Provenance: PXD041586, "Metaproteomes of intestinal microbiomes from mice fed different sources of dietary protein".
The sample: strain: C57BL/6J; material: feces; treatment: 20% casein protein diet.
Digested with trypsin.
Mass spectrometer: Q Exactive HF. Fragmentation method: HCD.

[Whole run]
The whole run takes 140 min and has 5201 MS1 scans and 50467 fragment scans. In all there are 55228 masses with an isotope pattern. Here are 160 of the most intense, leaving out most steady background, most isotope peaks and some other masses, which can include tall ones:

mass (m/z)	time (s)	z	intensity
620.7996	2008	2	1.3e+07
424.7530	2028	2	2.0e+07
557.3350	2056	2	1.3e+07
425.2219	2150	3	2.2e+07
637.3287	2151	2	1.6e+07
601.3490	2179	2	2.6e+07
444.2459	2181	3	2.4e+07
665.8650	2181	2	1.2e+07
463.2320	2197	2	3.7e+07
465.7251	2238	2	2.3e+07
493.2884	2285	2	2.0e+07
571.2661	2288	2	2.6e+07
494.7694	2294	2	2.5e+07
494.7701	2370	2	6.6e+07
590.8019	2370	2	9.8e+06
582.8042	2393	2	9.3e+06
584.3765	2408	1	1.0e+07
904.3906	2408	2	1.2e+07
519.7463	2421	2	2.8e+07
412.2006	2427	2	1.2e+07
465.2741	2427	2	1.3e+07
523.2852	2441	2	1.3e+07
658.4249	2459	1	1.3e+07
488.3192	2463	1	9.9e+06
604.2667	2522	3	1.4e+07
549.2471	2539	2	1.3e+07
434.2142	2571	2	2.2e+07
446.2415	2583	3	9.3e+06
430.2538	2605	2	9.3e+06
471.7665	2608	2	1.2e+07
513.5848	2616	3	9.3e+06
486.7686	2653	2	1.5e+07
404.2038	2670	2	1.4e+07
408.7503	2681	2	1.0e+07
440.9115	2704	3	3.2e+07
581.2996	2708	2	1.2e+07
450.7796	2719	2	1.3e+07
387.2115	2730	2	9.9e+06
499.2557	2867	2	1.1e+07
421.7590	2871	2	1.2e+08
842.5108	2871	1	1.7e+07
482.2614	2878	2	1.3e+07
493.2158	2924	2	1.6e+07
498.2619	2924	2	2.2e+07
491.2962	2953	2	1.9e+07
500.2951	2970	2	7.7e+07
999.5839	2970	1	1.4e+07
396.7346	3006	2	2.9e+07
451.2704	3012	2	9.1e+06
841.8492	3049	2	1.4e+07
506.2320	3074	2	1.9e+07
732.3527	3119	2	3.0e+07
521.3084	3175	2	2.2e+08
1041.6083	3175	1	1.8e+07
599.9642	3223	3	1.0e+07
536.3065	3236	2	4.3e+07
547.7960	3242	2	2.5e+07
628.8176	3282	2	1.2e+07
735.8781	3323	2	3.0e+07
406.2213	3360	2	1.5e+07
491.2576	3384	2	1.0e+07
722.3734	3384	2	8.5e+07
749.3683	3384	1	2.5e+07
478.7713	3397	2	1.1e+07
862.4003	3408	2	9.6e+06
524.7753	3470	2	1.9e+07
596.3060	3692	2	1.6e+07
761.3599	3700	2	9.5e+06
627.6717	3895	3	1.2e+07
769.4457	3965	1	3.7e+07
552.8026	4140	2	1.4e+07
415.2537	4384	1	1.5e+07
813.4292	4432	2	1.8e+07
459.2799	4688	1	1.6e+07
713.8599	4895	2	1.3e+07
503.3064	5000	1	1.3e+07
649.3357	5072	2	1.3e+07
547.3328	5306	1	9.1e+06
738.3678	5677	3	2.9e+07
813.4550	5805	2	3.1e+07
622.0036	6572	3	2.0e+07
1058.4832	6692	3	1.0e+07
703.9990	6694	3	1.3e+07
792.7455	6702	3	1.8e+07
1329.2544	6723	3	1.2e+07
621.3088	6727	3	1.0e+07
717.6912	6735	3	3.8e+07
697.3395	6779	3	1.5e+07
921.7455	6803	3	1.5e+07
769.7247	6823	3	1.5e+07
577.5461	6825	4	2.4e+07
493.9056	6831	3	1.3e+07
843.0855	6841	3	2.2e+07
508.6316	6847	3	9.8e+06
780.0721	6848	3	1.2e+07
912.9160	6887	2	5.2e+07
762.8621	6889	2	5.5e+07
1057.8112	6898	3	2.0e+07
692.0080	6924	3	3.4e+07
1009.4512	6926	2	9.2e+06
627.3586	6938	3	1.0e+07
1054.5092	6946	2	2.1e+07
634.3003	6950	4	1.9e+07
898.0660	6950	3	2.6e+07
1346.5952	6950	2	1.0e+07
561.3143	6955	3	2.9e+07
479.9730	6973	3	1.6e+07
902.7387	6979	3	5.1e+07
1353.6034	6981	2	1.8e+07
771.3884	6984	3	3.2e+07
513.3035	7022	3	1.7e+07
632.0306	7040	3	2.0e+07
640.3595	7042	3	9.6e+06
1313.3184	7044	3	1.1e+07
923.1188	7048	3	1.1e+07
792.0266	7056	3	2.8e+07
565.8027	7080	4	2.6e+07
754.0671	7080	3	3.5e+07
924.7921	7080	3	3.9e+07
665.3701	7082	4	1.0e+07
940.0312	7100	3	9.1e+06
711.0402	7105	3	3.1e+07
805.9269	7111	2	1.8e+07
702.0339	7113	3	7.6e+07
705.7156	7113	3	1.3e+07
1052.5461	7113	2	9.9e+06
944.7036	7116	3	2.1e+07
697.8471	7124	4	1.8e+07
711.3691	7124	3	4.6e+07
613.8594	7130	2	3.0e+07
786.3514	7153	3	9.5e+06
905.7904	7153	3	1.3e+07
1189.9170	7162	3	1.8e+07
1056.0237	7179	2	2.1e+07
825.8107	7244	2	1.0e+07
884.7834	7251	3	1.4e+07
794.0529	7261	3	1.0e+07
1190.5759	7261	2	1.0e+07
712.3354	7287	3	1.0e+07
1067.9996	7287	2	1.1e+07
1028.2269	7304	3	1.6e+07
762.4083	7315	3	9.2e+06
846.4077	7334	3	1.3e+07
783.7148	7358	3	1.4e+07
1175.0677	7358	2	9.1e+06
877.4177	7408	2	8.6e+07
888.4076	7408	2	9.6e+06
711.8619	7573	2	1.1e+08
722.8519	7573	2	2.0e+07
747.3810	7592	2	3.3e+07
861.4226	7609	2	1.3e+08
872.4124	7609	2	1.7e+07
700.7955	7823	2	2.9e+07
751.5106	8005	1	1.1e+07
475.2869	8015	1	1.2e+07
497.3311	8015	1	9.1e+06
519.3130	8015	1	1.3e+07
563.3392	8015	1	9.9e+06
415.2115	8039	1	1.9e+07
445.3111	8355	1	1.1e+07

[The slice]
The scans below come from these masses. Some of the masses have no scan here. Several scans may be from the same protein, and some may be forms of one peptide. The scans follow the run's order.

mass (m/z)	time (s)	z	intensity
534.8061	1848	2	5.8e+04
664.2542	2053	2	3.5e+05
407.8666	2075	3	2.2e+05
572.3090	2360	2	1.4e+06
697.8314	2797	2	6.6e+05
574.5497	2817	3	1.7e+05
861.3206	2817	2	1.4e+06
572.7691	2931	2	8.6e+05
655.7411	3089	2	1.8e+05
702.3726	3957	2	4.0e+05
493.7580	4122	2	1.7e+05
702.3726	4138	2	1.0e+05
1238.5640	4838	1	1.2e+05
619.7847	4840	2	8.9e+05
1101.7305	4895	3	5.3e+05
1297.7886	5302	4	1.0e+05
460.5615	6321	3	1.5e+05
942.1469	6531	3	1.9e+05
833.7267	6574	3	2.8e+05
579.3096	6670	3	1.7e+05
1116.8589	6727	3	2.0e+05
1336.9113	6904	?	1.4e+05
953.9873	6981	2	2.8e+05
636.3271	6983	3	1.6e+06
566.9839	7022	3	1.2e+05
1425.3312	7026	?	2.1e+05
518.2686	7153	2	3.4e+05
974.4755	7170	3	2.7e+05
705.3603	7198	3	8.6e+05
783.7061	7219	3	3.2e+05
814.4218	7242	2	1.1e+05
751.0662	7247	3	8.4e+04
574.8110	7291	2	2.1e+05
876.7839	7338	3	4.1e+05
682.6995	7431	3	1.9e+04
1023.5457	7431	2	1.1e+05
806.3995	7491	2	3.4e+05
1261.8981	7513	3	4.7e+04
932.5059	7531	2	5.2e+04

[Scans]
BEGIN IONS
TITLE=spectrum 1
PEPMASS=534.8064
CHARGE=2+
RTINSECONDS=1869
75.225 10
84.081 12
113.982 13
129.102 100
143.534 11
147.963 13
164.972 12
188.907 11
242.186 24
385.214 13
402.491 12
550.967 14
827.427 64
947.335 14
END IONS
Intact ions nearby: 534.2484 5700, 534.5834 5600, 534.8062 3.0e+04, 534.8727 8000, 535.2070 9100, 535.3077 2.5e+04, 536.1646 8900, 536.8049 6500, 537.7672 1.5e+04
Interpreted peaks: 827.43 [y8+] | 242.19 [b2+] | 84.08 [immonium K-NH3]
Candidate: KIASLDTHIA (60%)
Source protein: Proteasome subunit alpha type-7-A (Os08g0548900, Q6YT00, Oryza sativa) (or a close relative), if the peptide is right

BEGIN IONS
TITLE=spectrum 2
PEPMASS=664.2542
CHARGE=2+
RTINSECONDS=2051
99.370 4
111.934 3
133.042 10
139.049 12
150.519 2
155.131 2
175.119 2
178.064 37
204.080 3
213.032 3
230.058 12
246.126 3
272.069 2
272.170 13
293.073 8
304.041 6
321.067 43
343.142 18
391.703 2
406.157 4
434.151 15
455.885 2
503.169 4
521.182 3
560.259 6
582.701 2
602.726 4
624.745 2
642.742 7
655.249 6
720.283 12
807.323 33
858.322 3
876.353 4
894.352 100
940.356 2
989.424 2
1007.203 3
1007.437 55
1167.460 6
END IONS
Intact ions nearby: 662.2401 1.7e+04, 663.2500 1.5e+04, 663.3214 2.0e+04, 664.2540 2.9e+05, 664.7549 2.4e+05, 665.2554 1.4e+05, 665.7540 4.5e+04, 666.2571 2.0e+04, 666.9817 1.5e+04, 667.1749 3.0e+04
Interpreted peaks: 894.35 [y7+] | 1007.44 [y8+] | 321.07 [b2+] | 807.32 [y6+] | 434.15 [b3+] | 272.17 [y2+] | 720.28 [y5+] | 133.04 [a1+] | 293.07 [a2+] | 1167.46 [y9+] | 655.25 [prec-H2O++] | 560.26 [y4+] | 406.16 [a3+] | 503.17 [b4-H2O+] | 521.18 [b4+] | 989.42 [y8-H2O+] | 175.12 [y1+]
Candidate: C[Carbamidomethyl]C[Carbamidomethyl]ISSC[Carbamidomethyl]C[Carbamidomethyl]QPR (99%)
Source protein: Keratin associated protein 9-21 (Krtap9-21, A2A4M2, Mus musculus) (or a close relative), a common contaminant

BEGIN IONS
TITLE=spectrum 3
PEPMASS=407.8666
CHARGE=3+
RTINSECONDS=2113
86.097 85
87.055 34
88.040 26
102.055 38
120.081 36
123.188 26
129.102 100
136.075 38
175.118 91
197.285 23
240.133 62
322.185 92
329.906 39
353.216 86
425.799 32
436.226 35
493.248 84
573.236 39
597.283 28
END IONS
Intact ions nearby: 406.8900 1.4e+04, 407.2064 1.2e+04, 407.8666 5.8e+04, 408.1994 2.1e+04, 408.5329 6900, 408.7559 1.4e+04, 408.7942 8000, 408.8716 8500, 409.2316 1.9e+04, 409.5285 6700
Interpreted peaks: none
Candidate: not identified

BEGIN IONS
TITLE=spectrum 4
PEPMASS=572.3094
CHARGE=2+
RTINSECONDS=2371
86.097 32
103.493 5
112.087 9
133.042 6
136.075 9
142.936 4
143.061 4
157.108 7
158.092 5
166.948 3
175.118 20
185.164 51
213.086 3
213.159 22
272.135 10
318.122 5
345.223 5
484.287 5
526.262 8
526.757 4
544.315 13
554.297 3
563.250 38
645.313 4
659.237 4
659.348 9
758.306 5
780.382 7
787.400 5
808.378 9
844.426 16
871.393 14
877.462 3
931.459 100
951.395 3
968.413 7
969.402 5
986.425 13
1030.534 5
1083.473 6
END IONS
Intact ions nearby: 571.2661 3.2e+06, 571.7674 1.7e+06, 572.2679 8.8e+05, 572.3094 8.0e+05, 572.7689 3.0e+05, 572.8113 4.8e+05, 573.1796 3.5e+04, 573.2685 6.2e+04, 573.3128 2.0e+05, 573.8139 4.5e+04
Interpreted peaks: 931.46 [y9+] | 185.16 [a2+] | 86.10 [immonium L/I] | 213.16 [b2+] | 175.12 [y1+] | 844.43 [y8+] | 544.32 [y5+] | 659.35 [y6+] | 112.09 [immonium R-NH3] | 157.11 [y1-H2O+] | 1030.53 [y10+] | 345.22 [y3+] | 158.09 [y1-NH3+] | 787.40 [y7+]
Candidate: IVSGQDAQLGR (99%)
Source protein: Serine protease 32 (Prss32, E9Q409, Mus musculus)

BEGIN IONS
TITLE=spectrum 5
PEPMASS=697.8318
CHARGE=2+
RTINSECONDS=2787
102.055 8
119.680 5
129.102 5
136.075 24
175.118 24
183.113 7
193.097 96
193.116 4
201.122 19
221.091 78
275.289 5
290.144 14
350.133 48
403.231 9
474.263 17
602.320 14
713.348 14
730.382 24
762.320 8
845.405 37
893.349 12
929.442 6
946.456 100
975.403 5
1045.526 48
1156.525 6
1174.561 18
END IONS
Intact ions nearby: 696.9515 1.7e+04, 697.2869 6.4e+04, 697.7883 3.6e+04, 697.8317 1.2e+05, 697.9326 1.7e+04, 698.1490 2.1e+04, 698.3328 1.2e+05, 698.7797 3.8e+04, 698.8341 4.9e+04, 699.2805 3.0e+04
Interpreted peaks: 193.10 [a2+] | 221.09 [b2+] | 350.13 [b3+] | 1045.53 [y10+] | 136.08 [immonium Y] | 175.12 [y1+] | 201.12 [int LS] | 1174.56 [y11+] | 474.26 [y4+] | 102.06 [immonium E] | 183.11 [int LS-H2O]
Candidate: GYEEGGQLSEAVR (70%)
Source protein: Clp R domain-containing protein (CFC21_082870, A0A9R1I897, Triticum aestivum), if the peptide is right

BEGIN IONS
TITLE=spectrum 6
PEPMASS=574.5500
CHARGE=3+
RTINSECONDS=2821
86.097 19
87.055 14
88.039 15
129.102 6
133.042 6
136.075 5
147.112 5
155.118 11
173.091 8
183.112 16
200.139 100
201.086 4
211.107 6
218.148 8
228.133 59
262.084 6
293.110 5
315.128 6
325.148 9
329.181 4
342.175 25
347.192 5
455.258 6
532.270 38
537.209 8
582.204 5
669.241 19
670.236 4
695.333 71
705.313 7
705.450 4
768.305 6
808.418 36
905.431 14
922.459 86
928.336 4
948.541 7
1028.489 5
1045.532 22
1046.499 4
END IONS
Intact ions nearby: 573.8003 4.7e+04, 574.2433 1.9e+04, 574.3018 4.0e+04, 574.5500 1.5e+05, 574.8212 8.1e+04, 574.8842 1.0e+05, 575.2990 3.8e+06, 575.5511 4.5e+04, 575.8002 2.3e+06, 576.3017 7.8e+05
Interpreted peaks: 669.24 [y5+] | 537.21 [b4+] | 133.04 [immonium C(cam)] | 262.08 [b2+] | 768.31 [y6+] | 582.20 [y4+] | 928.34 [y7+]
Candidate: TC[Carbamidomethyl]FQPC[Carbamidomethyl]C[Carbamidomethyl]VSSC[Carbamidomethyl]C[Carbamidomethyl]R (90%)
Source protein: Keratin associated protein 9-21 (Krtap9-21, A2A4M2, Mus musculus) (or a close relative), a common contaminant
Probably co-isolated: NLNIYGQEAK/2 at m/z 575.30, with 147.11 [y1+] | 218.15 [y2+] | 228.13 [b2+] | 342.18 [b3+] | 347.19 [y3+] | 455.26 [b4+] | 532.27 [y5+] | 695.33 [y6+] | 808.42 [y7+] | 922.46 [y8+]

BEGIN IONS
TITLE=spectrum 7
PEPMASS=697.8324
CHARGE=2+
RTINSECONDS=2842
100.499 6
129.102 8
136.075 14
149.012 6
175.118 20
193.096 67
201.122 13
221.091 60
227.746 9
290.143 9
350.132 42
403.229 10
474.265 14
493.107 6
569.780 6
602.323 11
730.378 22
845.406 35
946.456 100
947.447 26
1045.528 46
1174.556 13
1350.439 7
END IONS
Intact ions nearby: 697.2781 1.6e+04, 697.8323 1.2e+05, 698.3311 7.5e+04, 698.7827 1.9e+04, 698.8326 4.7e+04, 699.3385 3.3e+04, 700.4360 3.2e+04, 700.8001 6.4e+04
Interpreted peaks: 193.10 [a2+] | 221.09 [b2+] | 1045.53 [y10+] | 350.13 [b3+] | 175.12 [y1+] | 474.27 [y4+] | 136.08 [immonium Y] | 1174.56 [y11+] | 201.12 [int LS]
Candidate: GYEEGGQLSEAVR (75%)
Source protein: Clp R domain-containing protein (CFC21_082870, A0A9R1I897, Triticum aestivum), if the peptide is right

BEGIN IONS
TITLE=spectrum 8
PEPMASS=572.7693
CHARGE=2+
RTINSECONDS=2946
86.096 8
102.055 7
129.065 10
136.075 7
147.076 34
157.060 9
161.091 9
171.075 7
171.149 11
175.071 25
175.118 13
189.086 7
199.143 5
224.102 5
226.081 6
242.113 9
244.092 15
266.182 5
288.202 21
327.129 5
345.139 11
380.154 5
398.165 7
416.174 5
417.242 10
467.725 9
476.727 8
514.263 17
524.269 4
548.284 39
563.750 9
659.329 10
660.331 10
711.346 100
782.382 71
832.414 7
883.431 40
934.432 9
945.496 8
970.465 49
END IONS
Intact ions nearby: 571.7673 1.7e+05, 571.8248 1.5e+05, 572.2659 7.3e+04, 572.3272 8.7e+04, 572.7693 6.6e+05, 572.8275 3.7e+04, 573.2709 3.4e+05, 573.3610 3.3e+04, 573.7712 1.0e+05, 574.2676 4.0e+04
Interpreted peaks: 711.35 [y5+] | 782.38 [y6+] | 970.47 [y8+] | 883.43 [y7+] | 548.28 [y4+] | 147.08 [a2+] | 175.07 [b2+] | 288.20 [y2+] | 244.09 [b3-H2O+] | 175.12 [y1+] | 345.14 [b4-H2O+] | 417.24 [y3+] | 157.06 [b2-H2O+] | 161.09 [int ST-CO] | 476.73 [y8-H2O++] | 86.10 [immonium L/I] | 136.08 [immonium Y] | 189.09 [int ST] | 171.08 [int ST-H2O] | 102.06 [immonium E] | 416.17 [b5-H2O+]
Candidate: SSSTAYMELR (99%)
Source protein: Igh protein (Igh, Q58E61, Mus musculus)

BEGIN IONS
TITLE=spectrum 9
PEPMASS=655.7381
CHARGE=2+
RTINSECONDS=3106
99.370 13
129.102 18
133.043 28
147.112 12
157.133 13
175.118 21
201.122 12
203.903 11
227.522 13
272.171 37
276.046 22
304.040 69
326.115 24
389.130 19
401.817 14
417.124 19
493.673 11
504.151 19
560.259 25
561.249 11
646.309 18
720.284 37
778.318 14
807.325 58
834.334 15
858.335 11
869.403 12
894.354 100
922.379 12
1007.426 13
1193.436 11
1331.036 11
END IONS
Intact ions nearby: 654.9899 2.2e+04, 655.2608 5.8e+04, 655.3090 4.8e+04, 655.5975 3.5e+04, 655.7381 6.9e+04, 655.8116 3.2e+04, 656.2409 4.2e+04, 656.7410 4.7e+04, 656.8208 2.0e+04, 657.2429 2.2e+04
Compared with scan 2, this peptide measures about 17.03 Da lighter. Recurring here: scan 2's y1+, y2+, y4+, y5+, y6+, y7+ and y8+. Shifted by that mass: that scan's b2+ to 304.04, b3+ to 417.12, b4+ to 504.15.
Interpreted peaks: 894.35 [y7+] | 304.04 [b2+] | 807.33 [y6+] | 272.17 [y2+] | 720.28 [y5+] | 133.04 [immonium C(cam)] | 560.26 [y4+] | 276.05 [a2+] | 175.12 [y1+] | 504.15 [b4+] | 417.12 [b3+] | 389.13 [a3+] | 1007.43 [y8+] | 201.12 [int IS]
Candidate: C[Pyro-carbamidomethyl]C[Carbamidomethyl]ISSC[Carbamidomethyl]C[Carbamidomethyl]QPR (90%)
Source protein: Keratin associated protein 9-21 (Krtap9-21, A2A4M2, Mus musculus) (or a close relative), a common contaminant

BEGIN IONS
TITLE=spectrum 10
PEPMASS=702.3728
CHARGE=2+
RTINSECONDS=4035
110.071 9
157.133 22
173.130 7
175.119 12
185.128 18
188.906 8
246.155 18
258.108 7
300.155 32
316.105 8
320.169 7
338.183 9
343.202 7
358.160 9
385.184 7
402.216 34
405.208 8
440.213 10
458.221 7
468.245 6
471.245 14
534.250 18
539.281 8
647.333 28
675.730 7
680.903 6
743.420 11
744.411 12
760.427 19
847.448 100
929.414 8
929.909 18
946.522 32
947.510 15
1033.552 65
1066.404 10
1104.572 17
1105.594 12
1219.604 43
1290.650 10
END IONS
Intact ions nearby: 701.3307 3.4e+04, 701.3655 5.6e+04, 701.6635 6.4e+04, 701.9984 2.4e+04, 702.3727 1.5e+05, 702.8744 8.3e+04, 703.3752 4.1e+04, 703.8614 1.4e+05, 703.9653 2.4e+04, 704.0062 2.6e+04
Interpreted peaks: 1033.55 [y8+] | 1219.60 [y10+] | 300.16 [b3+] | 157.13 [a2+] | 185.13 [b2+] | 246.16 [y2+] | 1104.57 [y9+] | 175.12 [y1+] | 1290.65 [y11+] | 258.11 [int ADA]
Candidate: LADAM[Oxidation]VIWIEAR (95%)
Source protein: Uncharacterized protein (CFC21_064597, A0A9R1KKM2, Triticum aestivum)

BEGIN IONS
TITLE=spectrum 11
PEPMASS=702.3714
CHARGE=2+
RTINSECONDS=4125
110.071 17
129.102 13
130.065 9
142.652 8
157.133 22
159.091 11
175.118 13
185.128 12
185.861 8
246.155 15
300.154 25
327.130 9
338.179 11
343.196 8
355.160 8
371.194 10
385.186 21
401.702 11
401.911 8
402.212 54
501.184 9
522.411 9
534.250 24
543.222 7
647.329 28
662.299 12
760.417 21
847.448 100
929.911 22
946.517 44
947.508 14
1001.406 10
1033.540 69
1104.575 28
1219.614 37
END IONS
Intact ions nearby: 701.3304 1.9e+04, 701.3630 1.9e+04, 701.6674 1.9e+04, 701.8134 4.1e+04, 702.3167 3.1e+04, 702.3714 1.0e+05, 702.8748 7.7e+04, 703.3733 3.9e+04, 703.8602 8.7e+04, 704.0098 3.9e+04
The same precursor as scan 10. The peaks in common include scan 10's b2+, b3+, y1+, y2+, y8+, y9+ and y10+.
Interpreted peaks: 1033.54 [y8+] | 1219.61 [y10+] | 1104.58 [y9+] | 300.15 [b3+] | 157.13 [a2+] | 246.16 [y2+] | 175.12 [y1+] | 185.13 [b2+] | 159.09 [immonium W] | 371.19 [b4+] | 343.20 [a4+]
Candidate: LADAM[Oxidation]VIWIEAR (70%)
Source protein: Uncharacterized protein (CFC21_064597, A0A9R1KKM2, Triticum aestivum), if the peptide is right

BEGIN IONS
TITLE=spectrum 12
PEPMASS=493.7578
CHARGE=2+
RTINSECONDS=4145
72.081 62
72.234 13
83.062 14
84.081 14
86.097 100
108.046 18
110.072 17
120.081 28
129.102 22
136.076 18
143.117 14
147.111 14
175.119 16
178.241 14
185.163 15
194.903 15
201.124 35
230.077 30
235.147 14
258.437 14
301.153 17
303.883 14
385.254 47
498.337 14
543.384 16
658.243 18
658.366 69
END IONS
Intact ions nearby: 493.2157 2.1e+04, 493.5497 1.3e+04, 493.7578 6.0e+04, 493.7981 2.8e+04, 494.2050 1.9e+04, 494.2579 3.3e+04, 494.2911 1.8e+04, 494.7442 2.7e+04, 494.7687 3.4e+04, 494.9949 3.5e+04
Interpreted peaks: none
Candidate: none found

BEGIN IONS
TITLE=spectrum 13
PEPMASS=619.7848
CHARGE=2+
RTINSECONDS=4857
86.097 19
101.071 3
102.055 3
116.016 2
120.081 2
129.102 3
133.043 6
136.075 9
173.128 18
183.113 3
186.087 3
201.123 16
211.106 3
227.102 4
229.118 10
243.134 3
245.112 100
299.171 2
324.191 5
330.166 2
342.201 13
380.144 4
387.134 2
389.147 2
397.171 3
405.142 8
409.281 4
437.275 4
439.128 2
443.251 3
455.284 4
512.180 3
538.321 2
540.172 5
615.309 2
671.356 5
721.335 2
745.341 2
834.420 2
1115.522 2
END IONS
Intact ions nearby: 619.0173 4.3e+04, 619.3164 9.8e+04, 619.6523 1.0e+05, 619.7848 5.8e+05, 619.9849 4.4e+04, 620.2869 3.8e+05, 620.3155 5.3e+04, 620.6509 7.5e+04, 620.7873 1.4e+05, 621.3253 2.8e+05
Interpreted peaks: 245.11 [y2+] | 86.10 [immonium L/I] | 201.12 [a2+] | 342.20 [b3+] | 229.12 [b2+] | 136.08 [immonium Y] | 405.14 [y3+] | 133.04 [immonium C(cam)] | 540.17 [int TDYC[Carbamidomethyl]] | 324.19 [b3-H2O+] | 671.36 [b6+] | 455.28 [b4+] | 227.10 [y2-H2O+] | 437.28 [b4-H2O+] | 380.14 [int TDY] | 443.25 [int LITD] | 102.06 [a1+] | 211.11 [b2-H2O+] | 439.13 [int DYC[Carbamidomethyl]] | 387.13 [y3-H2O+] | 834.42 [b7+] | 538.32 [b5-H2O+] | 330.17 [int ITD]
Candidate: EVLITDYC[Carbamidomethyl]PE (99%)
Source protein: Odorant-binding protein 1a (Obp1a, Q9D3H2, Mus musculus)

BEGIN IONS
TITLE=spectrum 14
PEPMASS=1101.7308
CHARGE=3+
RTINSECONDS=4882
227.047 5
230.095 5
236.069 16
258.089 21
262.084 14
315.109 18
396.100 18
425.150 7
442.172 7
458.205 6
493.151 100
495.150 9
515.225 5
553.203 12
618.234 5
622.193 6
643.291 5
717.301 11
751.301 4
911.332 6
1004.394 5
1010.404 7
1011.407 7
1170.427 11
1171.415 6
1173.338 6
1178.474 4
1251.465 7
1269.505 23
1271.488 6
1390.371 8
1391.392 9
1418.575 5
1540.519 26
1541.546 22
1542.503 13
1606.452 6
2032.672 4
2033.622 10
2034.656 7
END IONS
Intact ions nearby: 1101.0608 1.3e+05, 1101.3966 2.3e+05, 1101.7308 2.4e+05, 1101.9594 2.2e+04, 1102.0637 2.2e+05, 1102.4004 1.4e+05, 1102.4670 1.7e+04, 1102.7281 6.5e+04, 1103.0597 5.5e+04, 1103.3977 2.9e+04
Interpreted peaks: 493.15 [y4+] | 1269.51 [b10+] | 258.09 [int PC[Carbamidomethyl]] | 396.10 [y3+] | 315.11 [int PGC[Carbamidomethyl]] | 236.07 [y2+] | 262.08 [b2+] | 553.20 [b4+] | 717.30 [int PTC[Carbamidomethyl]VC[Carbamidomethyl]V] | 1170.43 [b9+] | 1390.37 [y12+] | 1011.41 [b8+ iso1] | 1010.40 [b8+] | 425.15 [b3+] | 622.19 [y5+] | 911.33 [b7+] | 458.21 [int PTC[Carbamidomethyl]V] | 1173.34 [y10+] | 230.10 [int PC[Carbamidomethyl]-CO] | 618.23 [int PTC[Carbamidomethyl]VC[Carbamidomethyl]] | 515.23 [int PGC[Carbamidomethyl]LS] | 2032.67 [y18+] | 751.30 [b6+]
Candidate: TC[Carbamidomethyl]YQPTC[Carbamidomethyl]VC[Carbamidomethyl]VPGC[Carbamidomethyl]LSQGC[Carbamidomethyl]GSSC[Carbamidomethyl]C[Carbamidomethyl]EPC[Carbamidomethyl]GC[Carbamidomethyl] with an M+2 precursor (98%)
Source protein: Keratin associated protein 9-21 (Krtap9-21, A2A4M2, Mus musculus) (or a close relative), a common contaminant

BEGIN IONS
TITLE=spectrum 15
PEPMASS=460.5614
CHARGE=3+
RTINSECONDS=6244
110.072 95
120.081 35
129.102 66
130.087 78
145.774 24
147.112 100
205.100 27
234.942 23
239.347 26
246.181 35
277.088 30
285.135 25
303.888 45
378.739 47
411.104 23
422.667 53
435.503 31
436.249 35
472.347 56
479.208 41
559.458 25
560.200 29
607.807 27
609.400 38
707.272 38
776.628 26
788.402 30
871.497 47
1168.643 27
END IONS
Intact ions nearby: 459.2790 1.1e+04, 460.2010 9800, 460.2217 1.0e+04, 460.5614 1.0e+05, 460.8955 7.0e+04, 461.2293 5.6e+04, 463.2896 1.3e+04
Interpreted peaks: 147.11 [y1+] | 110.07 [immonium H] | 130.09 [y1-NH3+] | 129.10 [y1-H2O+] | 472.35 [y4+] | 871.50 [y7+] | 378.74 [y6++] | 609.40 [y5+] | 246.18 [y2+] | 436.25 [y7++] | 120.08 [immonium F] | 277.09 [b2+] | 560.20 [b5-CH4SO+] | 607.81 [y10-H2O++] | 285.14 [int FH]
Candidate: M[Oxidation]ETMDFHLLVK (90%); else METM[Oxidation]DFHLLVK (5%)
The peaks do not settle the modification site.
Source protein: Transmembrane and immunoglobulin domain-containing protein 1 (Tmigd1, Q9D7L8, Mus musculus)

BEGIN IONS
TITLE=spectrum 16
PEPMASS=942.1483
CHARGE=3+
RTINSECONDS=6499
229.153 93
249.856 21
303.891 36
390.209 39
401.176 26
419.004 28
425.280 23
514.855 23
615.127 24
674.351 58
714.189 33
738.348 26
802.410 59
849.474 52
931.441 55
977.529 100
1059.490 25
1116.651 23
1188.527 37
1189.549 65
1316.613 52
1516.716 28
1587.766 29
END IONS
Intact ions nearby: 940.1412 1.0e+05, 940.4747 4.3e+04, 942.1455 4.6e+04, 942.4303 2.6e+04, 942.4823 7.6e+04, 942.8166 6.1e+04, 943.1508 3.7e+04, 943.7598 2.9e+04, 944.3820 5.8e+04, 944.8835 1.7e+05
Interpreted peaks: 977.53 [b9+] | 802.41 [y7+] | 674.35 [y6+] | 931.44 [y8+] | 849.47 [b8+] | 1316.61 [y11+] | 390.21 [y3+] | 1188.53 [y10+] | 1587.77 [y14+] | 1516.72 [y13+] | 1059.49 [y9+]
Candidate: VEHGLSLLQPYASLQEQEQGQVQSR (90%)
Source protein: Glutelin type-A 1 (GLUA1, P07728, Oryza sativa)

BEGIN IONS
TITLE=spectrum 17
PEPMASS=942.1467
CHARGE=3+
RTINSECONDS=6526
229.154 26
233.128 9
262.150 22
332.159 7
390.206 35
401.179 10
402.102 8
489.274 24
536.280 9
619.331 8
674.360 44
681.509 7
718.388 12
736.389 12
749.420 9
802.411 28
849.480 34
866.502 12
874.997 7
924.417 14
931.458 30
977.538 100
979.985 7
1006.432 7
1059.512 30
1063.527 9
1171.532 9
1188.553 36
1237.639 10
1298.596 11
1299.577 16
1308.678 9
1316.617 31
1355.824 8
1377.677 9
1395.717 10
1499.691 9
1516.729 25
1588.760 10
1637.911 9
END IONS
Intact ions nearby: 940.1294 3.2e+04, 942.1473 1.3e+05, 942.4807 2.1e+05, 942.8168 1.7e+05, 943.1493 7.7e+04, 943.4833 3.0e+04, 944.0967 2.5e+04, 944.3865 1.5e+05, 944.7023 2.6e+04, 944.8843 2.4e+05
Same precursor as scan 16 and at about the same time. The peaks in common include scan 16's y3+, y6+, y7+, y8+, y9+, y10+, y11+ and y13+.
Interpreted peaks: 977.54 [b9+] | 674.36 [y6+] | 1188.55 [y10+] | 390.21 [y3+] | 849.48 [b8+] | 1316.62 [y11+] | 1059.51 [y9+] | 931.46 [y8+] | 802.41 [y7+] | 1516.73 [y13+] | 489.27 [y4+] | 262.15 [y2+] | 1299.58 [y11-NH3+] | 718.39 [b7-H2O+] | 736.39 [b7+] | 1298.60 [y11-H2O+] | 1237.64 [b11+] | 1395.72 [b13+] | 536.28 [b5+] | 1499.69 [y13-NH3+] | 1171.53 [y10-NH3+] | 1308.68 [b12+] | 619.33 [b11++] | 332.16 [int PYA]
Candidate: VEHGLSLLQPYASLQEQEQGQVQSR (99%)
Source protein: Glutelin type-A 1 (GLUA1, P07728, Oryza sativa)

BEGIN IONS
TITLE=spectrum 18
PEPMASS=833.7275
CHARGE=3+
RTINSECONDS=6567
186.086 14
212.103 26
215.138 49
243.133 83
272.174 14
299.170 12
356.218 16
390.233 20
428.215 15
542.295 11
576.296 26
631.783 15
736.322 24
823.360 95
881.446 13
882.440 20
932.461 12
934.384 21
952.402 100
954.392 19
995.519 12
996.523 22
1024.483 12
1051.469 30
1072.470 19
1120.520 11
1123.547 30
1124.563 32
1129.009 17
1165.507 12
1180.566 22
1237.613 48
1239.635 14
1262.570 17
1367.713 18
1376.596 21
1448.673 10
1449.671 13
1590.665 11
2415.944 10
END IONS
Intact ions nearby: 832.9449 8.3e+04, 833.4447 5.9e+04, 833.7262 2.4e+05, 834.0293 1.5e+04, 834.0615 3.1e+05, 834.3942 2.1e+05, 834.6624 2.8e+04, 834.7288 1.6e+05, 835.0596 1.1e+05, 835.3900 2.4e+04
Interpreted peaks: 952.40 [y9+] | 823.36 [y8+] | 243.13 [b2+] | 215.14 [a2+] | 1237.61 [b11+] | 1051.47 [y10+] | 1123.55 [b9+] | 576.30 [y6+] | 212.10 [int PN] | 736.32 [y7+] | 1180.57 [b10+] | 934.38 [y9-H2O+] | 1376.60 [y14+] | 882.44 [b16++] | 390.23 [y4+] | 1072.47 [y20++] | 1262.57 [y12+] | 1129.01 [y21++] | 356.22 [b3+] | 631.78 [y12++] | 1449.67 [b13+ iso1] | 1024.48 [b8+] | 1165.51 [y11+] | 542.30 [b4+] | 1120.52 [y21-NH3++] | 1448.67 [b13+]
Candidate: IEIWVMHDVGGPNVESC[Carbamidomethyl]GEGSVK (99%)
Source protein: ADP-ribosyl cyclase/cyclic ADP-ribose hydrolase 2 (Bst1, Q64277, Mus musculus)

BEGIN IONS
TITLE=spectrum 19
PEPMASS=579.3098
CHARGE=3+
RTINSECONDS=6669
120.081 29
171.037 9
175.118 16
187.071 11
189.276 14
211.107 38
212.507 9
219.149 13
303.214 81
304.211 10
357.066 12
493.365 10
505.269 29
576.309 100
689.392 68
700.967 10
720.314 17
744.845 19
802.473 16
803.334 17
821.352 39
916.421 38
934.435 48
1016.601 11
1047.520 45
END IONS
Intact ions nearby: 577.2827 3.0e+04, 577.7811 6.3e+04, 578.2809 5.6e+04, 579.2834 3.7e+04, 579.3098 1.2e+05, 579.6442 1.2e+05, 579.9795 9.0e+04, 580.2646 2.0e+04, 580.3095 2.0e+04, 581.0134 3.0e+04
Interpreted peaks: 303.21 [y2+] | 689.39 [y6+] | 934.44 [b7+] | 1047.52 [b8+] | 916.42 [b7-H2O+] | 505.27 [y4+] | 802.47 [y7+] | 175.12 [y1+]
Candidate: RLYEEWGIALDSKR (85%)
Source protein: Kinesin-like protein (LOC100820012, I1LPX4, Glycine max)

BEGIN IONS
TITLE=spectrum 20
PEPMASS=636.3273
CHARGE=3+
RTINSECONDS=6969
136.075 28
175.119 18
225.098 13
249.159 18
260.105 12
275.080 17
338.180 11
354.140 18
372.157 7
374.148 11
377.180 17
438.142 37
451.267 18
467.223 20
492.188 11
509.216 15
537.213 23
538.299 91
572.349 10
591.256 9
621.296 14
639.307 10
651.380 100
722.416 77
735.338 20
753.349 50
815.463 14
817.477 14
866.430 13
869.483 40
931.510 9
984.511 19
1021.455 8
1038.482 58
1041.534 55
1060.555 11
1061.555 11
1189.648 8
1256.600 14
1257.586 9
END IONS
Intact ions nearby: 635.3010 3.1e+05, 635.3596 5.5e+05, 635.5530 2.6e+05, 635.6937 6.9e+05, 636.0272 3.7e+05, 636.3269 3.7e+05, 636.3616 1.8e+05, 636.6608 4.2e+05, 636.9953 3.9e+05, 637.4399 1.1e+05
Interpreted peaks: 651.38 [y5+] | 538.30 [y4+] | 722.42 [y6+] | 1038.48 [b10+] | 1041.53 [y9+] | 753.35 [b7+] | 869.48 [y7+] | 136.08 [immonium Y] | 467.22 [b4+] | 735.34 [b7-H2O+] | 984.51 [y8+] | 451.27 [y3+] | 354.14 [b3+] | 175.12 [y1+] | 377.18 [b7++] | 621.30 [b6-H2O+] | 1256.60 [b12+] | 866.43 [b8+] | 225.10 [b2+] | 338.18 [y2+] | 639.31 [b6+] | 1021.46 [b10-NH3+]
Candidate: SHEIATNLGDFAISLYR (99%)
Source protein: Alpha-1-antitrypsin 1-2 (Serpina1b, P22599, Mus musculus) (or a close relative)

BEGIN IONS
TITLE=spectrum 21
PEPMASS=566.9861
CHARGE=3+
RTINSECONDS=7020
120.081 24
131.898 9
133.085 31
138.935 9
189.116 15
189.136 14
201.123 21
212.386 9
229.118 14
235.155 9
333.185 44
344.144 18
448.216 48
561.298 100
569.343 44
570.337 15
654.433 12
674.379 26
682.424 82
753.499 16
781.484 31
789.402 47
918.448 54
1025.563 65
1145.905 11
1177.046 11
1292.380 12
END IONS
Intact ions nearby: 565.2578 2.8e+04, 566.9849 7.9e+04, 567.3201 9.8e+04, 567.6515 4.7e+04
Interpreted peaks: none
Candidate: not identified

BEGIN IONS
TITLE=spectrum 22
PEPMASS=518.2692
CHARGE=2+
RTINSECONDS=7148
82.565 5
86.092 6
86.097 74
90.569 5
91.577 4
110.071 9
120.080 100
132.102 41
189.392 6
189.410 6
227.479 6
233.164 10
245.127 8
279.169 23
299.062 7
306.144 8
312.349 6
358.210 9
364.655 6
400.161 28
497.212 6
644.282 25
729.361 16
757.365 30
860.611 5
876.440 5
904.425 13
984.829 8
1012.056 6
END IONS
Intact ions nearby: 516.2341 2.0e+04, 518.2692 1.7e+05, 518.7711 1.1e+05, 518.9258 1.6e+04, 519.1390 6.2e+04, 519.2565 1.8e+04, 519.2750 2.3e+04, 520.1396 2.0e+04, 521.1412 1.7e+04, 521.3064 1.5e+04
Interpreted peaks: 120.08 [immonium F] | 86.10 [immonium L/I] | 132.10 [y1+] | 757.37 [b6+] | 400.16 [b3+] | 644.28 [b5+] | 279.17 [y2+] | 904.43 [b7+] | 358.21 [int PFL] | 110.07 [immonium H] | 245.13 [int PF] | 497.21 [b4+] | 876.44 [a7+]
Candidate: FDHPFLFI (98%)
Source protein: Alpha-1-antitrypsin 1-2 (Serpina1b, P22599, Mus musculus) (or a close relative)

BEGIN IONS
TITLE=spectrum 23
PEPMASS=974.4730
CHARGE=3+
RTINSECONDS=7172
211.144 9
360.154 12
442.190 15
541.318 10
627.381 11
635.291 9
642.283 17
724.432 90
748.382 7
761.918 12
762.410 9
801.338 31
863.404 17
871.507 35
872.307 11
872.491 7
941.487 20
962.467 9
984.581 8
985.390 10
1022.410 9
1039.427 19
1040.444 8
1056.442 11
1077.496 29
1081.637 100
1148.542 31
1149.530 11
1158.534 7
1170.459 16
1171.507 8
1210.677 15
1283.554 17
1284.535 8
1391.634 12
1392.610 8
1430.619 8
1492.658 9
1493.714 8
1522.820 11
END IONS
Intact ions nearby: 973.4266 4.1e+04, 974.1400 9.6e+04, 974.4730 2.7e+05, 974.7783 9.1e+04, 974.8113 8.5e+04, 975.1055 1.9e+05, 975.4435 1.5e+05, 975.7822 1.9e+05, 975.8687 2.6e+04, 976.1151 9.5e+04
Interpreted peaks: 1081.64 [y9+] | 724.43 [y6+] | 871.51 [y7+] | 941.49 [y16++] | 1039.43 [b8+] | 1283.55 [b10+] | 1210.68 [y10+] | 442.19 [int PSQE] | 761.92 [y13++] | 360.15 [int PFD] | 627.38 [y5+] | 1522.82 [y13+] | 541.32 [y9++] | 1022.41 [b8-NH3+] | 211.14 [int PI] | 984.58 [y8+]
Candidate: LYNEDEFQPFDPSQEPIFPPELIR with an M+1 precursor (90%)
Source protein: Aldehyde oxidase 4 (Aox4, Q3TYQ9, Mus musculus)

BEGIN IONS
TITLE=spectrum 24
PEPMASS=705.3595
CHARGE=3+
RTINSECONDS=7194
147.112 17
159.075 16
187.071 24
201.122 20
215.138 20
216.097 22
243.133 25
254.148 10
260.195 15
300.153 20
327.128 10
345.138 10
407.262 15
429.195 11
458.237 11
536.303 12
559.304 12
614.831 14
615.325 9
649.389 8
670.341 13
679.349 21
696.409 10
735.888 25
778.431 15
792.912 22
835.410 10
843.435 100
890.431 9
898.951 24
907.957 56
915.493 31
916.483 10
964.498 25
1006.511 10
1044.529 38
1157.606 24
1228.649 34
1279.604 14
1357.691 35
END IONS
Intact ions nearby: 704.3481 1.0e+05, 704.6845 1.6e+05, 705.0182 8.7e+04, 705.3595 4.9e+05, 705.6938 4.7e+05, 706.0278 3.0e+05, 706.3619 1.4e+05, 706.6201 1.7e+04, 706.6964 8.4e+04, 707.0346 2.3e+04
Interpreted peaks: 843.44 [y14++] | 907.96 [y15++] | 1044.53 [y8+] | 1357.69 [y11+] | 1228.65 [y10+] | 915.49 [y7+] | 964.50 [y16++] | 243.13 [int LE] | 735.89 [y12++] | 898.95 [y15-H2O++] | 187.07 [b2+] | 1157.61 [y9+] | 216.10 [int TN] | 792.91 [y13++] | 679.35 [y11++] | 300.15 [b3+] | 215.14 [int LE-CO] | 147.11 [y1+] | 159.08 [a2+] | 260.20 [y2+] | 407.26 [y3+] | 778.43 [y6+] | 614.83 [y10++] | 670.34 [y11-H2O++] | 536.30 [y4+] | 429.20 [b4+] | 327.13 [int ETN-H2O] | 345.14 [int ETN] | 649.39 [y5+]
Candidate: ADLETNLEALEHEIEFLK (99%)
Source protein: Keratin, type II cuticular Hb2 (Krt82, Q99M74, Mus musculus) (or a close relative), a common contaminant

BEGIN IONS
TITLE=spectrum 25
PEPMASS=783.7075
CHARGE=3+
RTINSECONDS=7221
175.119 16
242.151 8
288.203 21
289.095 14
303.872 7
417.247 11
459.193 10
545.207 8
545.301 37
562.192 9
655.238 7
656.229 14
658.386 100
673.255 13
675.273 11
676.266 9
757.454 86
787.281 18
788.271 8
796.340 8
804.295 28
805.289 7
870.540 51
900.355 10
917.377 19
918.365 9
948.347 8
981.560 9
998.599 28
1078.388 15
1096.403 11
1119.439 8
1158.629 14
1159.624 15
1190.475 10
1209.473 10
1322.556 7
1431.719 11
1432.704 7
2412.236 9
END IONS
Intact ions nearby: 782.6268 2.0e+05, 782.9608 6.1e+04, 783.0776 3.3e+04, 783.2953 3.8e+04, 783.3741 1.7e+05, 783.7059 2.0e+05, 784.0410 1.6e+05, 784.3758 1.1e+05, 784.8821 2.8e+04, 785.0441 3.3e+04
Interpreted peaks: 658.39 [y5+] | 757.45 [y6+] | 870.54 [y7+] | 545.30 [y4+] | 804.30 [b6+] | 998.60 [y8+] | 288.20 [y2+] | 917.38 [b7+] | 175.12 [y1+] | 1159.62 [y9+ iso1] | 289.10 [int C[Carbamidomethyl]Q] | 1158.63 [y9+] | 656.23 [b5-NH3+] | 673.26 [b5+] | 1431.72 [y12+] | 417.25 [y3+] | 1190.48 [b10+] | 900.36 [b7-NH3+] | 1119.44 [b9+] | 242.15 [int QL]
Candidate: QWDDQMLSDAC[Carbamidomethyl]QLVLQEIR with an M+1 precursor (99%)
Source protein: Aldehyde oxidase 4 (Aox4, Q3TYQ9, Mus musculus)

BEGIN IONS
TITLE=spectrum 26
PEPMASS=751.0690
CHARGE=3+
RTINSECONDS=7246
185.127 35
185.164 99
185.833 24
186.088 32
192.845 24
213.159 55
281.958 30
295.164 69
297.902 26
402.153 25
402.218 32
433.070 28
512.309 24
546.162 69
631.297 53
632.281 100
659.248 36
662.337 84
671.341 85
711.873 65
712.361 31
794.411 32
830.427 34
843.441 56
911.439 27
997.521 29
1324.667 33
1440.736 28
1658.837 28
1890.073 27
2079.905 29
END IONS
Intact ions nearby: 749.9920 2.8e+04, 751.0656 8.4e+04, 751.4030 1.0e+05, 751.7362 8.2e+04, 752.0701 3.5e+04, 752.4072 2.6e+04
Interpreted peaks: 185.16 [a2+] | 671.34 [b12++] | 662.34 [b12-H2O++] | 295.16 [y2+] | 711.87 [b13-H2O++] | 213.16 [b2+] | 185.13 [int AL] | 1324.67 [b12-NH3+] | 794.41 [b14++] | 186.09 [int AN] | 712.36 [b13-NH3++] | 1440.74 [b13+] | 1658.84 [b15+] | 512.31 [b5+]
Candidate: IVEAVKELDQDTVFALANYI (90%)
Source protein: Alpha-1-antitrypsin 1-2 (Serpina1b, P22599, Mus musculus)

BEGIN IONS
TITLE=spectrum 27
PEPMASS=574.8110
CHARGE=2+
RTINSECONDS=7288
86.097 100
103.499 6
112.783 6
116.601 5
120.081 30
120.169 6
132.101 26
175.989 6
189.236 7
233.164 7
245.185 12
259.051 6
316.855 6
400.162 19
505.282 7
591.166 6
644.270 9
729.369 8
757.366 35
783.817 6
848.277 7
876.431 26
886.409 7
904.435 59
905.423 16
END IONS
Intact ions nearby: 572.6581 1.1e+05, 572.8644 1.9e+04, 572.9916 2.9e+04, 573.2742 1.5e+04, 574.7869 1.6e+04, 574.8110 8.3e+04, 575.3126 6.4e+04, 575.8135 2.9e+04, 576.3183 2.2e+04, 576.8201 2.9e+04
Relative to scan 22, this peptide measures about 113.08 Da heavier. Shared peaks include scan 22's b3+, b6+, b7+ and y1+.
Interpreted peaks: 86.10 [immonium L/I] | 904.44 [b7+] | 757.37 [b6+] | 120.08 [immonium F] | 132.10 [y1+] | 400.16 [b3+] | 245.19 [y2+] | 729.37 [a6+] | 505.28 [int PFLF]
Candidate: FDHPFLFII (99%)
Source protein: Alpha-1-antitrypsin 1-2 (Serpina1b, P22599, Mus musculus) (or a close relative)

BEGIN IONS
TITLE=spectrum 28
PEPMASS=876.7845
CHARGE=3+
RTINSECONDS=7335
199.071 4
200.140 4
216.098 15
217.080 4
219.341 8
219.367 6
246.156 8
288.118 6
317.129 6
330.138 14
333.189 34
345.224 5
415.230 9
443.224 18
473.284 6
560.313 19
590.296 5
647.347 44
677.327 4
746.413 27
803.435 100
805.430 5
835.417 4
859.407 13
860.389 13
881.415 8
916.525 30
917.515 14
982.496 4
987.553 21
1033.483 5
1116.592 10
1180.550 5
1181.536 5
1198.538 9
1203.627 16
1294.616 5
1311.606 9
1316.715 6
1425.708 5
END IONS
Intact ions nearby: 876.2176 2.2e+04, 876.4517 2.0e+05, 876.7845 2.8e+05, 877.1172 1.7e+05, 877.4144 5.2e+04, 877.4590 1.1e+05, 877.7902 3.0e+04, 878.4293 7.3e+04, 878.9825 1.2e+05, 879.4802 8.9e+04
Interpreted peaks: 803.44 [y8+] | 647.35 [y6+] | 916.53 [y9+] | 746.41 [y7+] | 987.55 [y10+] | 560.31 [y5+] | 443.22 [b4+] | 1203.63 [y12+] | 216.10 [b2+] | 330.14 [b3+] | 1116.59 [y11+] | 1198.54 [b11+] | 1311.61 [b12+] | 415.23 [a4+] | 246.16 [y2+] | 881.42 [b8+] | 1316.72 [y13+] | 473.28 [y4+] | 288.12 [int SEA] | 590.30 [b5+] | 345.22 [y3+] | 677.33 [b6+] | 199.07 [b2-NH3+] | 217.08 [int SE]
Candidate: SQNIFSGFSTELLSEALGVSSQVAR with an M+1 precursor (99%)
Source protein: Glutelin type-A 1 (GLUA1, P07728, Oryza sativa)

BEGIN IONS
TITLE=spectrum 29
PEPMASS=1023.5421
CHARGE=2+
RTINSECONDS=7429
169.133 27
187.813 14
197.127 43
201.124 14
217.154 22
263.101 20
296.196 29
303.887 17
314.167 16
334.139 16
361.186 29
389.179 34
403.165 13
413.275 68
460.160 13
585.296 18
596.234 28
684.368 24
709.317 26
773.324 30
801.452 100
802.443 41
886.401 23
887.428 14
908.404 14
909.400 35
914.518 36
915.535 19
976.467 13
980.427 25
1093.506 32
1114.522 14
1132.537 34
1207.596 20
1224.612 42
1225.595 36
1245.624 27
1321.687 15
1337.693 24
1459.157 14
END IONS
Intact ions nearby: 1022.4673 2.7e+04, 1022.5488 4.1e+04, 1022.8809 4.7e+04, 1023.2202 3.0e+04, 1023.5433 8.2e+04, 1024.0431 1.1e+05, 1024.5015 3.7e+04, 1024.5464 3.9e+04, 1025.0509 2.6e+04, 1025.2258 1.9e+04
Interpreted peaks: 801.45 [y8+] | 413.28 [y4+] | 914.52 [y9+] | 389.18 [int PAGY] | 1132.54 [b10+] | 773.32 [b7+] | 296.20 [int PVV] | 1245.62 [b11+] | 886.40 [b8+] | 217.15 [y2+] | 585.30 [int PAGYPV] | 314.17 [b3+] | 1114.52 [b10-H2O+] | 460.16 [int SEQD]
Candidate: AELSEQDIFVIPAGYPVVV (90%)
Source protein: Beta-conglycinin alpha subunit 1 (CG-3, P0DO16, Glycine max) (or a close relative)

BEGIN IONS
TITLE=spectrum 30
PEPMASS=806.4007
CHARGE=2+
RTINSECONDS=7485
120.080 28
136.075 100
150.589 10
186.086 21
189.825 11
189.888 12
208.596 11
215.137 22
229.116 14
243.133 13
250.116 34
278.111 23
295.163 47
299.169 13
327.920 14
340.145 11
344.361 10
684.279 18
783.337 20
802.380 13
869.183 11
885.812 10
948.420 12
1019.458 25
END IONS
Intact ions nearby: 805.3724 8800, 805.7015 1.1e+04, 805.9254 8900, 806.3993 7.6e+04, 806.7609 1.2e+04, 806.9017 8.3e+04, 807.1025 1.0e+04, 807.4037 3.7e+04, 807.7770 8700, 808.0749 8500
Interpreted peaks: 136.08 [immonium Y] | 295.16 [y2+] | 250.12 [int NY-CO] | 120.08 [immonium F] | 1019.46 [b9+] | 278.11 [int NY] | 215.14 [a2+] | 186.09 [int AN] | 783.34 [b7-H2O+] | 684.28 [b6-H2O+] | 243.13 [b2+] | 299.17 [int LAN] | 948.42 [b8+] | 340.15 [b3-H2O+]
Candidate: ELDQDTVFALANYI (75%)
Source protein: Alpha-1-antitrypsin 1-2 (Serpina1b, P22599, Mus musculus), if the peptide is right

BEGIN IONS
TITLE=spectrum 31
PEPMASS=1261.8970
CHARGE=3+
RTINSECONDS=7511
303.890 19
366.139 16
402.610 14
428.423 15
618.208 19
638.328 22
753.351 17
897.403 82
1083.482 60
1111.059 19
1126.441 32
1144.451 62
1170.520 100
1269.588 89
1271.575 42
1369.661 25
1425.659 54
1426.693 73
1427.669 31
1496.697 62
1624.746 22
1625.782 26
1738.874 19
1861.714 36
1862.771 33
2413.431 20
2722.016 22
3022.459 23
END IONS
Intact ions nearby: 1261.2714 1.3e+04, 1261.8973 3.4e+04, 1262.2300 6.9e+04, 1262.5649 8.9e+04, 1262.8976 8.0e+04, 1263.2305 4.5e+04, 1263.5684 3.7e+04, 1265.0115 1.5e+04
Interpreted peaks: 1170.52 [y10+] | 1269.59 [y11+] | 897.40 [y8+] | 1426.69 [y25++] | 1144.45 [b12+] | 1496.70 [y14+] | 1083.48 [y9+] | 1425.66 [y13+] | 1126.44 [b12-H2O+] | 1624.75 [y30-NH3++] | 638.33 [y5+] | 753.35 [y6+]
Candidate: DAC[Carbamidomethyl]N[Deamidated]GDSGGPLVC[Carbamidomethyl]DINDVWIQAGVVSWGSDC[Carbamidomethyl]ALFK (90%)
Source protein: Serine protease 32 (Prss32, E9Q409, Mus musculus)

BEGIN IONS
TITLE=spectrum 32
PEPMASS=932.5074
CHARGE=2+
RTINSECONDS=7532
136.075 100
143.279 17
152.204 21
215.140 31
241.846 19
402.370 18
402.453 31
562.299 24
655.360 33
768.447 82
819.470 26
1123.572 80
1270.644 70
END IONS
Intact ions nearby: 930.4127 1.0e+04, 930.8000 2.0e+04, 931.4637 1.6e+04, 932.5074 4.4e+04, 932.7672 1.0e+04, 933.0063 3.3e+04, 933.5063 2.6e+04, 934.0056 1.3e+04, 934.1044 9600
Interpreted peaks: 136.08 [immonium Y] | 768.45 [b7+] | 1123.57 [b10+] | 1270.64 [b11+] | 655.36 [b6+] | 215.14 [int TI]
Candidate: IPTITEIPEEFYVTLV (45%)
Source protein: Aldehyde oxidase 4 (Aox4, Q3TYQ9, Mus musculus), if the peptide is right

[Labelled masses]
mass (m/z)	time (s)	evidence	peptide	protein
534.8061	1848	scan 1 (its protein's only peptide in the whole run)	KIASLDTHIA (uncertain)	Os08g0548900 (or a close relative), if the peptide is right (rests on one peptide)
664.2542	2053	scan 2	C[Carbamidomethyl]C[Carbamidomethyl]ISSC[Carbamidomethyl]C[Carbamidomethyl]QPR	Krtap9-21 (or a close relative), a contaminant
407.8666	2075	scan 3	unassigned	-
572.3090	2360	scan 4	IVSGQDAQLGR	Prss32
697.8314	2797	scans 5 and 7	GYEEGGQLSEAVR (uncertain)	Clp R domain-containing protein (A0A9R1I897), if the peptide is right
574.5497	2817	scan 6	TC[Carbamidomethyl]FQPC[Carbamidomethyl]C[Carbamidomethyl]VSSC[Carbamidomethyl]C[Carbamidomethyl]R	Krtap9-21 (or a close relative), a contaminant
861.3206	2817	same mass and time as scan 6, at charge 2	TC[Carbamidomethyl]FQPC[Carbamidomethyl]C[Carbamidomethyl]VSSC[Carbamidomethyl]C[Carbamidomethyl]R	Krtap9-21 (or a close relative), a contaminant
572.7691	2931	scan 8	SSSTAYMELR	Igh
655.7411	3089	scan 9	C[Pyro-carbamidomethyl]C[Carbamidomethyl]ISSC[Carbamidomethyl]C[Carbamidomethyl]QPR	Krtap9-21 (or a close relative), a contaminant
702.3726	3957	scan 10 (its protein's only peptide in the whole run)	LADAM[Oxidation]VIWIEAR	Uncharacterized protein (A0A9R1KKM2) (rests on one peptide)
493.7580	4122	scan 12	unassigned	-
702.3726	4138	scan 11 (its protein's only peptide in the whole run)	LADAM[Oxidation]VIWIEAR (uncertain)	Uncharacterized protein (A0A9R1KKM2), if the peptide is right (rests on one peptide)
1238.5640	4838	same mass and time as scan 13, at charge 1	EVLITDYC[Carbamidomethyl]PE	Obp1a
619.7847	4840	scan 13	EVLITDYC[Carbamidomethyl]PE	Obp1a
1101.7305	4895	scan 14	TC[Carbamidomethyl]YQPTC[Carbamidomethyl]VC[Carbamidomethyl]VPGC[Carbamidomethyl]LSQGC[Carbamidomethyl]GSSC[Carbamidomethyl]C[Carbamidomethyl]EPC[Carbamidomethyl]GC[Carbamidomethyl] with an M+2 precursor	Krtap9-21 (or a close relative), a contaminant
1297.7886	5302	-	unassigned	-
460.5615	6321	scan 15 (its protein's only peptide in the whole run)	M[Oxidation]ETMDFHLLVK (site uncertain)	Tmigd1 (rests on one peptide)
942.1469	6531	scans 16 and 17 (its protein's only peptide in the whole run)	VEHGLSLLQPYASLQEQEQGQVQSR	GLUA1 (rests on one peptide)
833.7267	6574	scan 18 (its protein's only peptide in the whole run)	IEIWVMHDVGGPNVESC[Carbamidomethyl]GEGSVK	Bst1 (rests on one peptide)
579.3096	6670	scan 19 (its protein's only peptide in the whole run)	RLYEEWGIALDSKR	Kinesin-like protein (I1LPX4) (rests on one peptide)
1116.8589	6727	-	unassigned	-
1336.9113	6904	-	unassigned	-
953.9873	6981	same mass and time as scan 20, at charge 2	SHEIATNLGDFAISLYR	Serpina1b (or a close relative)
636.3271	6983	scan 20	SHEIATNLGDFAISLYR	Serpina1b (or a close relative)
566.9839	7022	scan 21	unassigned	-
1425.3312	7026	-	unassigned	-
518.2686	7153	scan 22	FDHPFLFI	Serpina1b (or a close relative)
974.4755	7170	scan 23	LYNEDEFQPFDPSQEPIFPPELIR with an M+1 precursor	Aox4
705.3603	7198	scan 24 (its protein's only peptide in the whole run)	ADLETNLEALEHEIEFLK	Krt82 (or a close relative), a contaminant (rests on one peptide)
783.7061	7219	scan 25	QWDDQMLSDAC[Carbamidomethyl]QLVLQEIR with an M+1 precursor	Aox4
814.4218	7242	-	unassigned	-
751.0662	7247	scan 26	IVEAVKELDQDTVFALANYI	Serpina1b
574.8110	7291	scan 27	FDHPFLFII	Serpina1b (or a close relative)
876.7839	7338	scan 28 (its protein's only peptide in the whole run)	SQNIFSGFSTELLSEALGVSSQVAR with an M+1 precursor	GLUA1 (rests on one peptide)
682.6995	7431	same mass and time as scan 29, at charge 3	AELSEQDIFVIPAGYPVVV	CG-3 (or a close relative)
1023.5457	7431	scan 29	AELSEQDIFVIPAGYPVVV	CG-3 (or a close relative)
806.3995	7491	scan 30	ELDQDTVFALANYI (uncertain)	Serpina1b, if the peptide is right
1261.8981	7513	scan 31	DAC[Carbamidomethyl]N[Deamidated]GDSGGPLVC[Carbamidomethyl]DINDVWIQAGVVSWGSDC[Carbamidomethyl]ALFK	Prss32
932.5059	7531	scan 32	IPTITEIPEEFYVTLV (only a guess)	Aox4, if the peptide is right

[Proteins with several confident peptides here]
- Scans 2, 6, 9 and 14: 3 peptides of Keratin associated protein 9-21 (Krtap9-21, A2A4M2, Mus musculus), a common contaminant. These scans cover residues 59-71, 128-137 and 184-211 of its 211 residues.
- Scans 4 and 31: 2 peptides of Serine protease 32 (Prss32, E9Q409, Mus musculus). These scans cover residues 54-64 and 243-277 of its 334 residues.
- Scans 16, 17 and 28: 2 peptides of Glutelin type-A 1 (GLUA1, P07728, Oryza sativa). These scans cover residues 224-248 and 263-287 of its 499 residues.
- Scans 20, 22, 26 and 27: 4 peptides of Alpha-1-antitrypsin 1-2 (Serpina1b, P22599, Mus musculus). These scans cover residues 41-57, 187-206 and 385-393 of its 413 residues. 3 of the peptides could also come from a close relative. Scan 30 may belong here too.
- Scans 23 and 25: 2 peptides of Aldehyde oxidase 4 (Aox4, Q3TYQ9, Mus musculus). These scans cover residues 202-225 and 486-504 of its 1336 residues. Scan 32 may belong here too.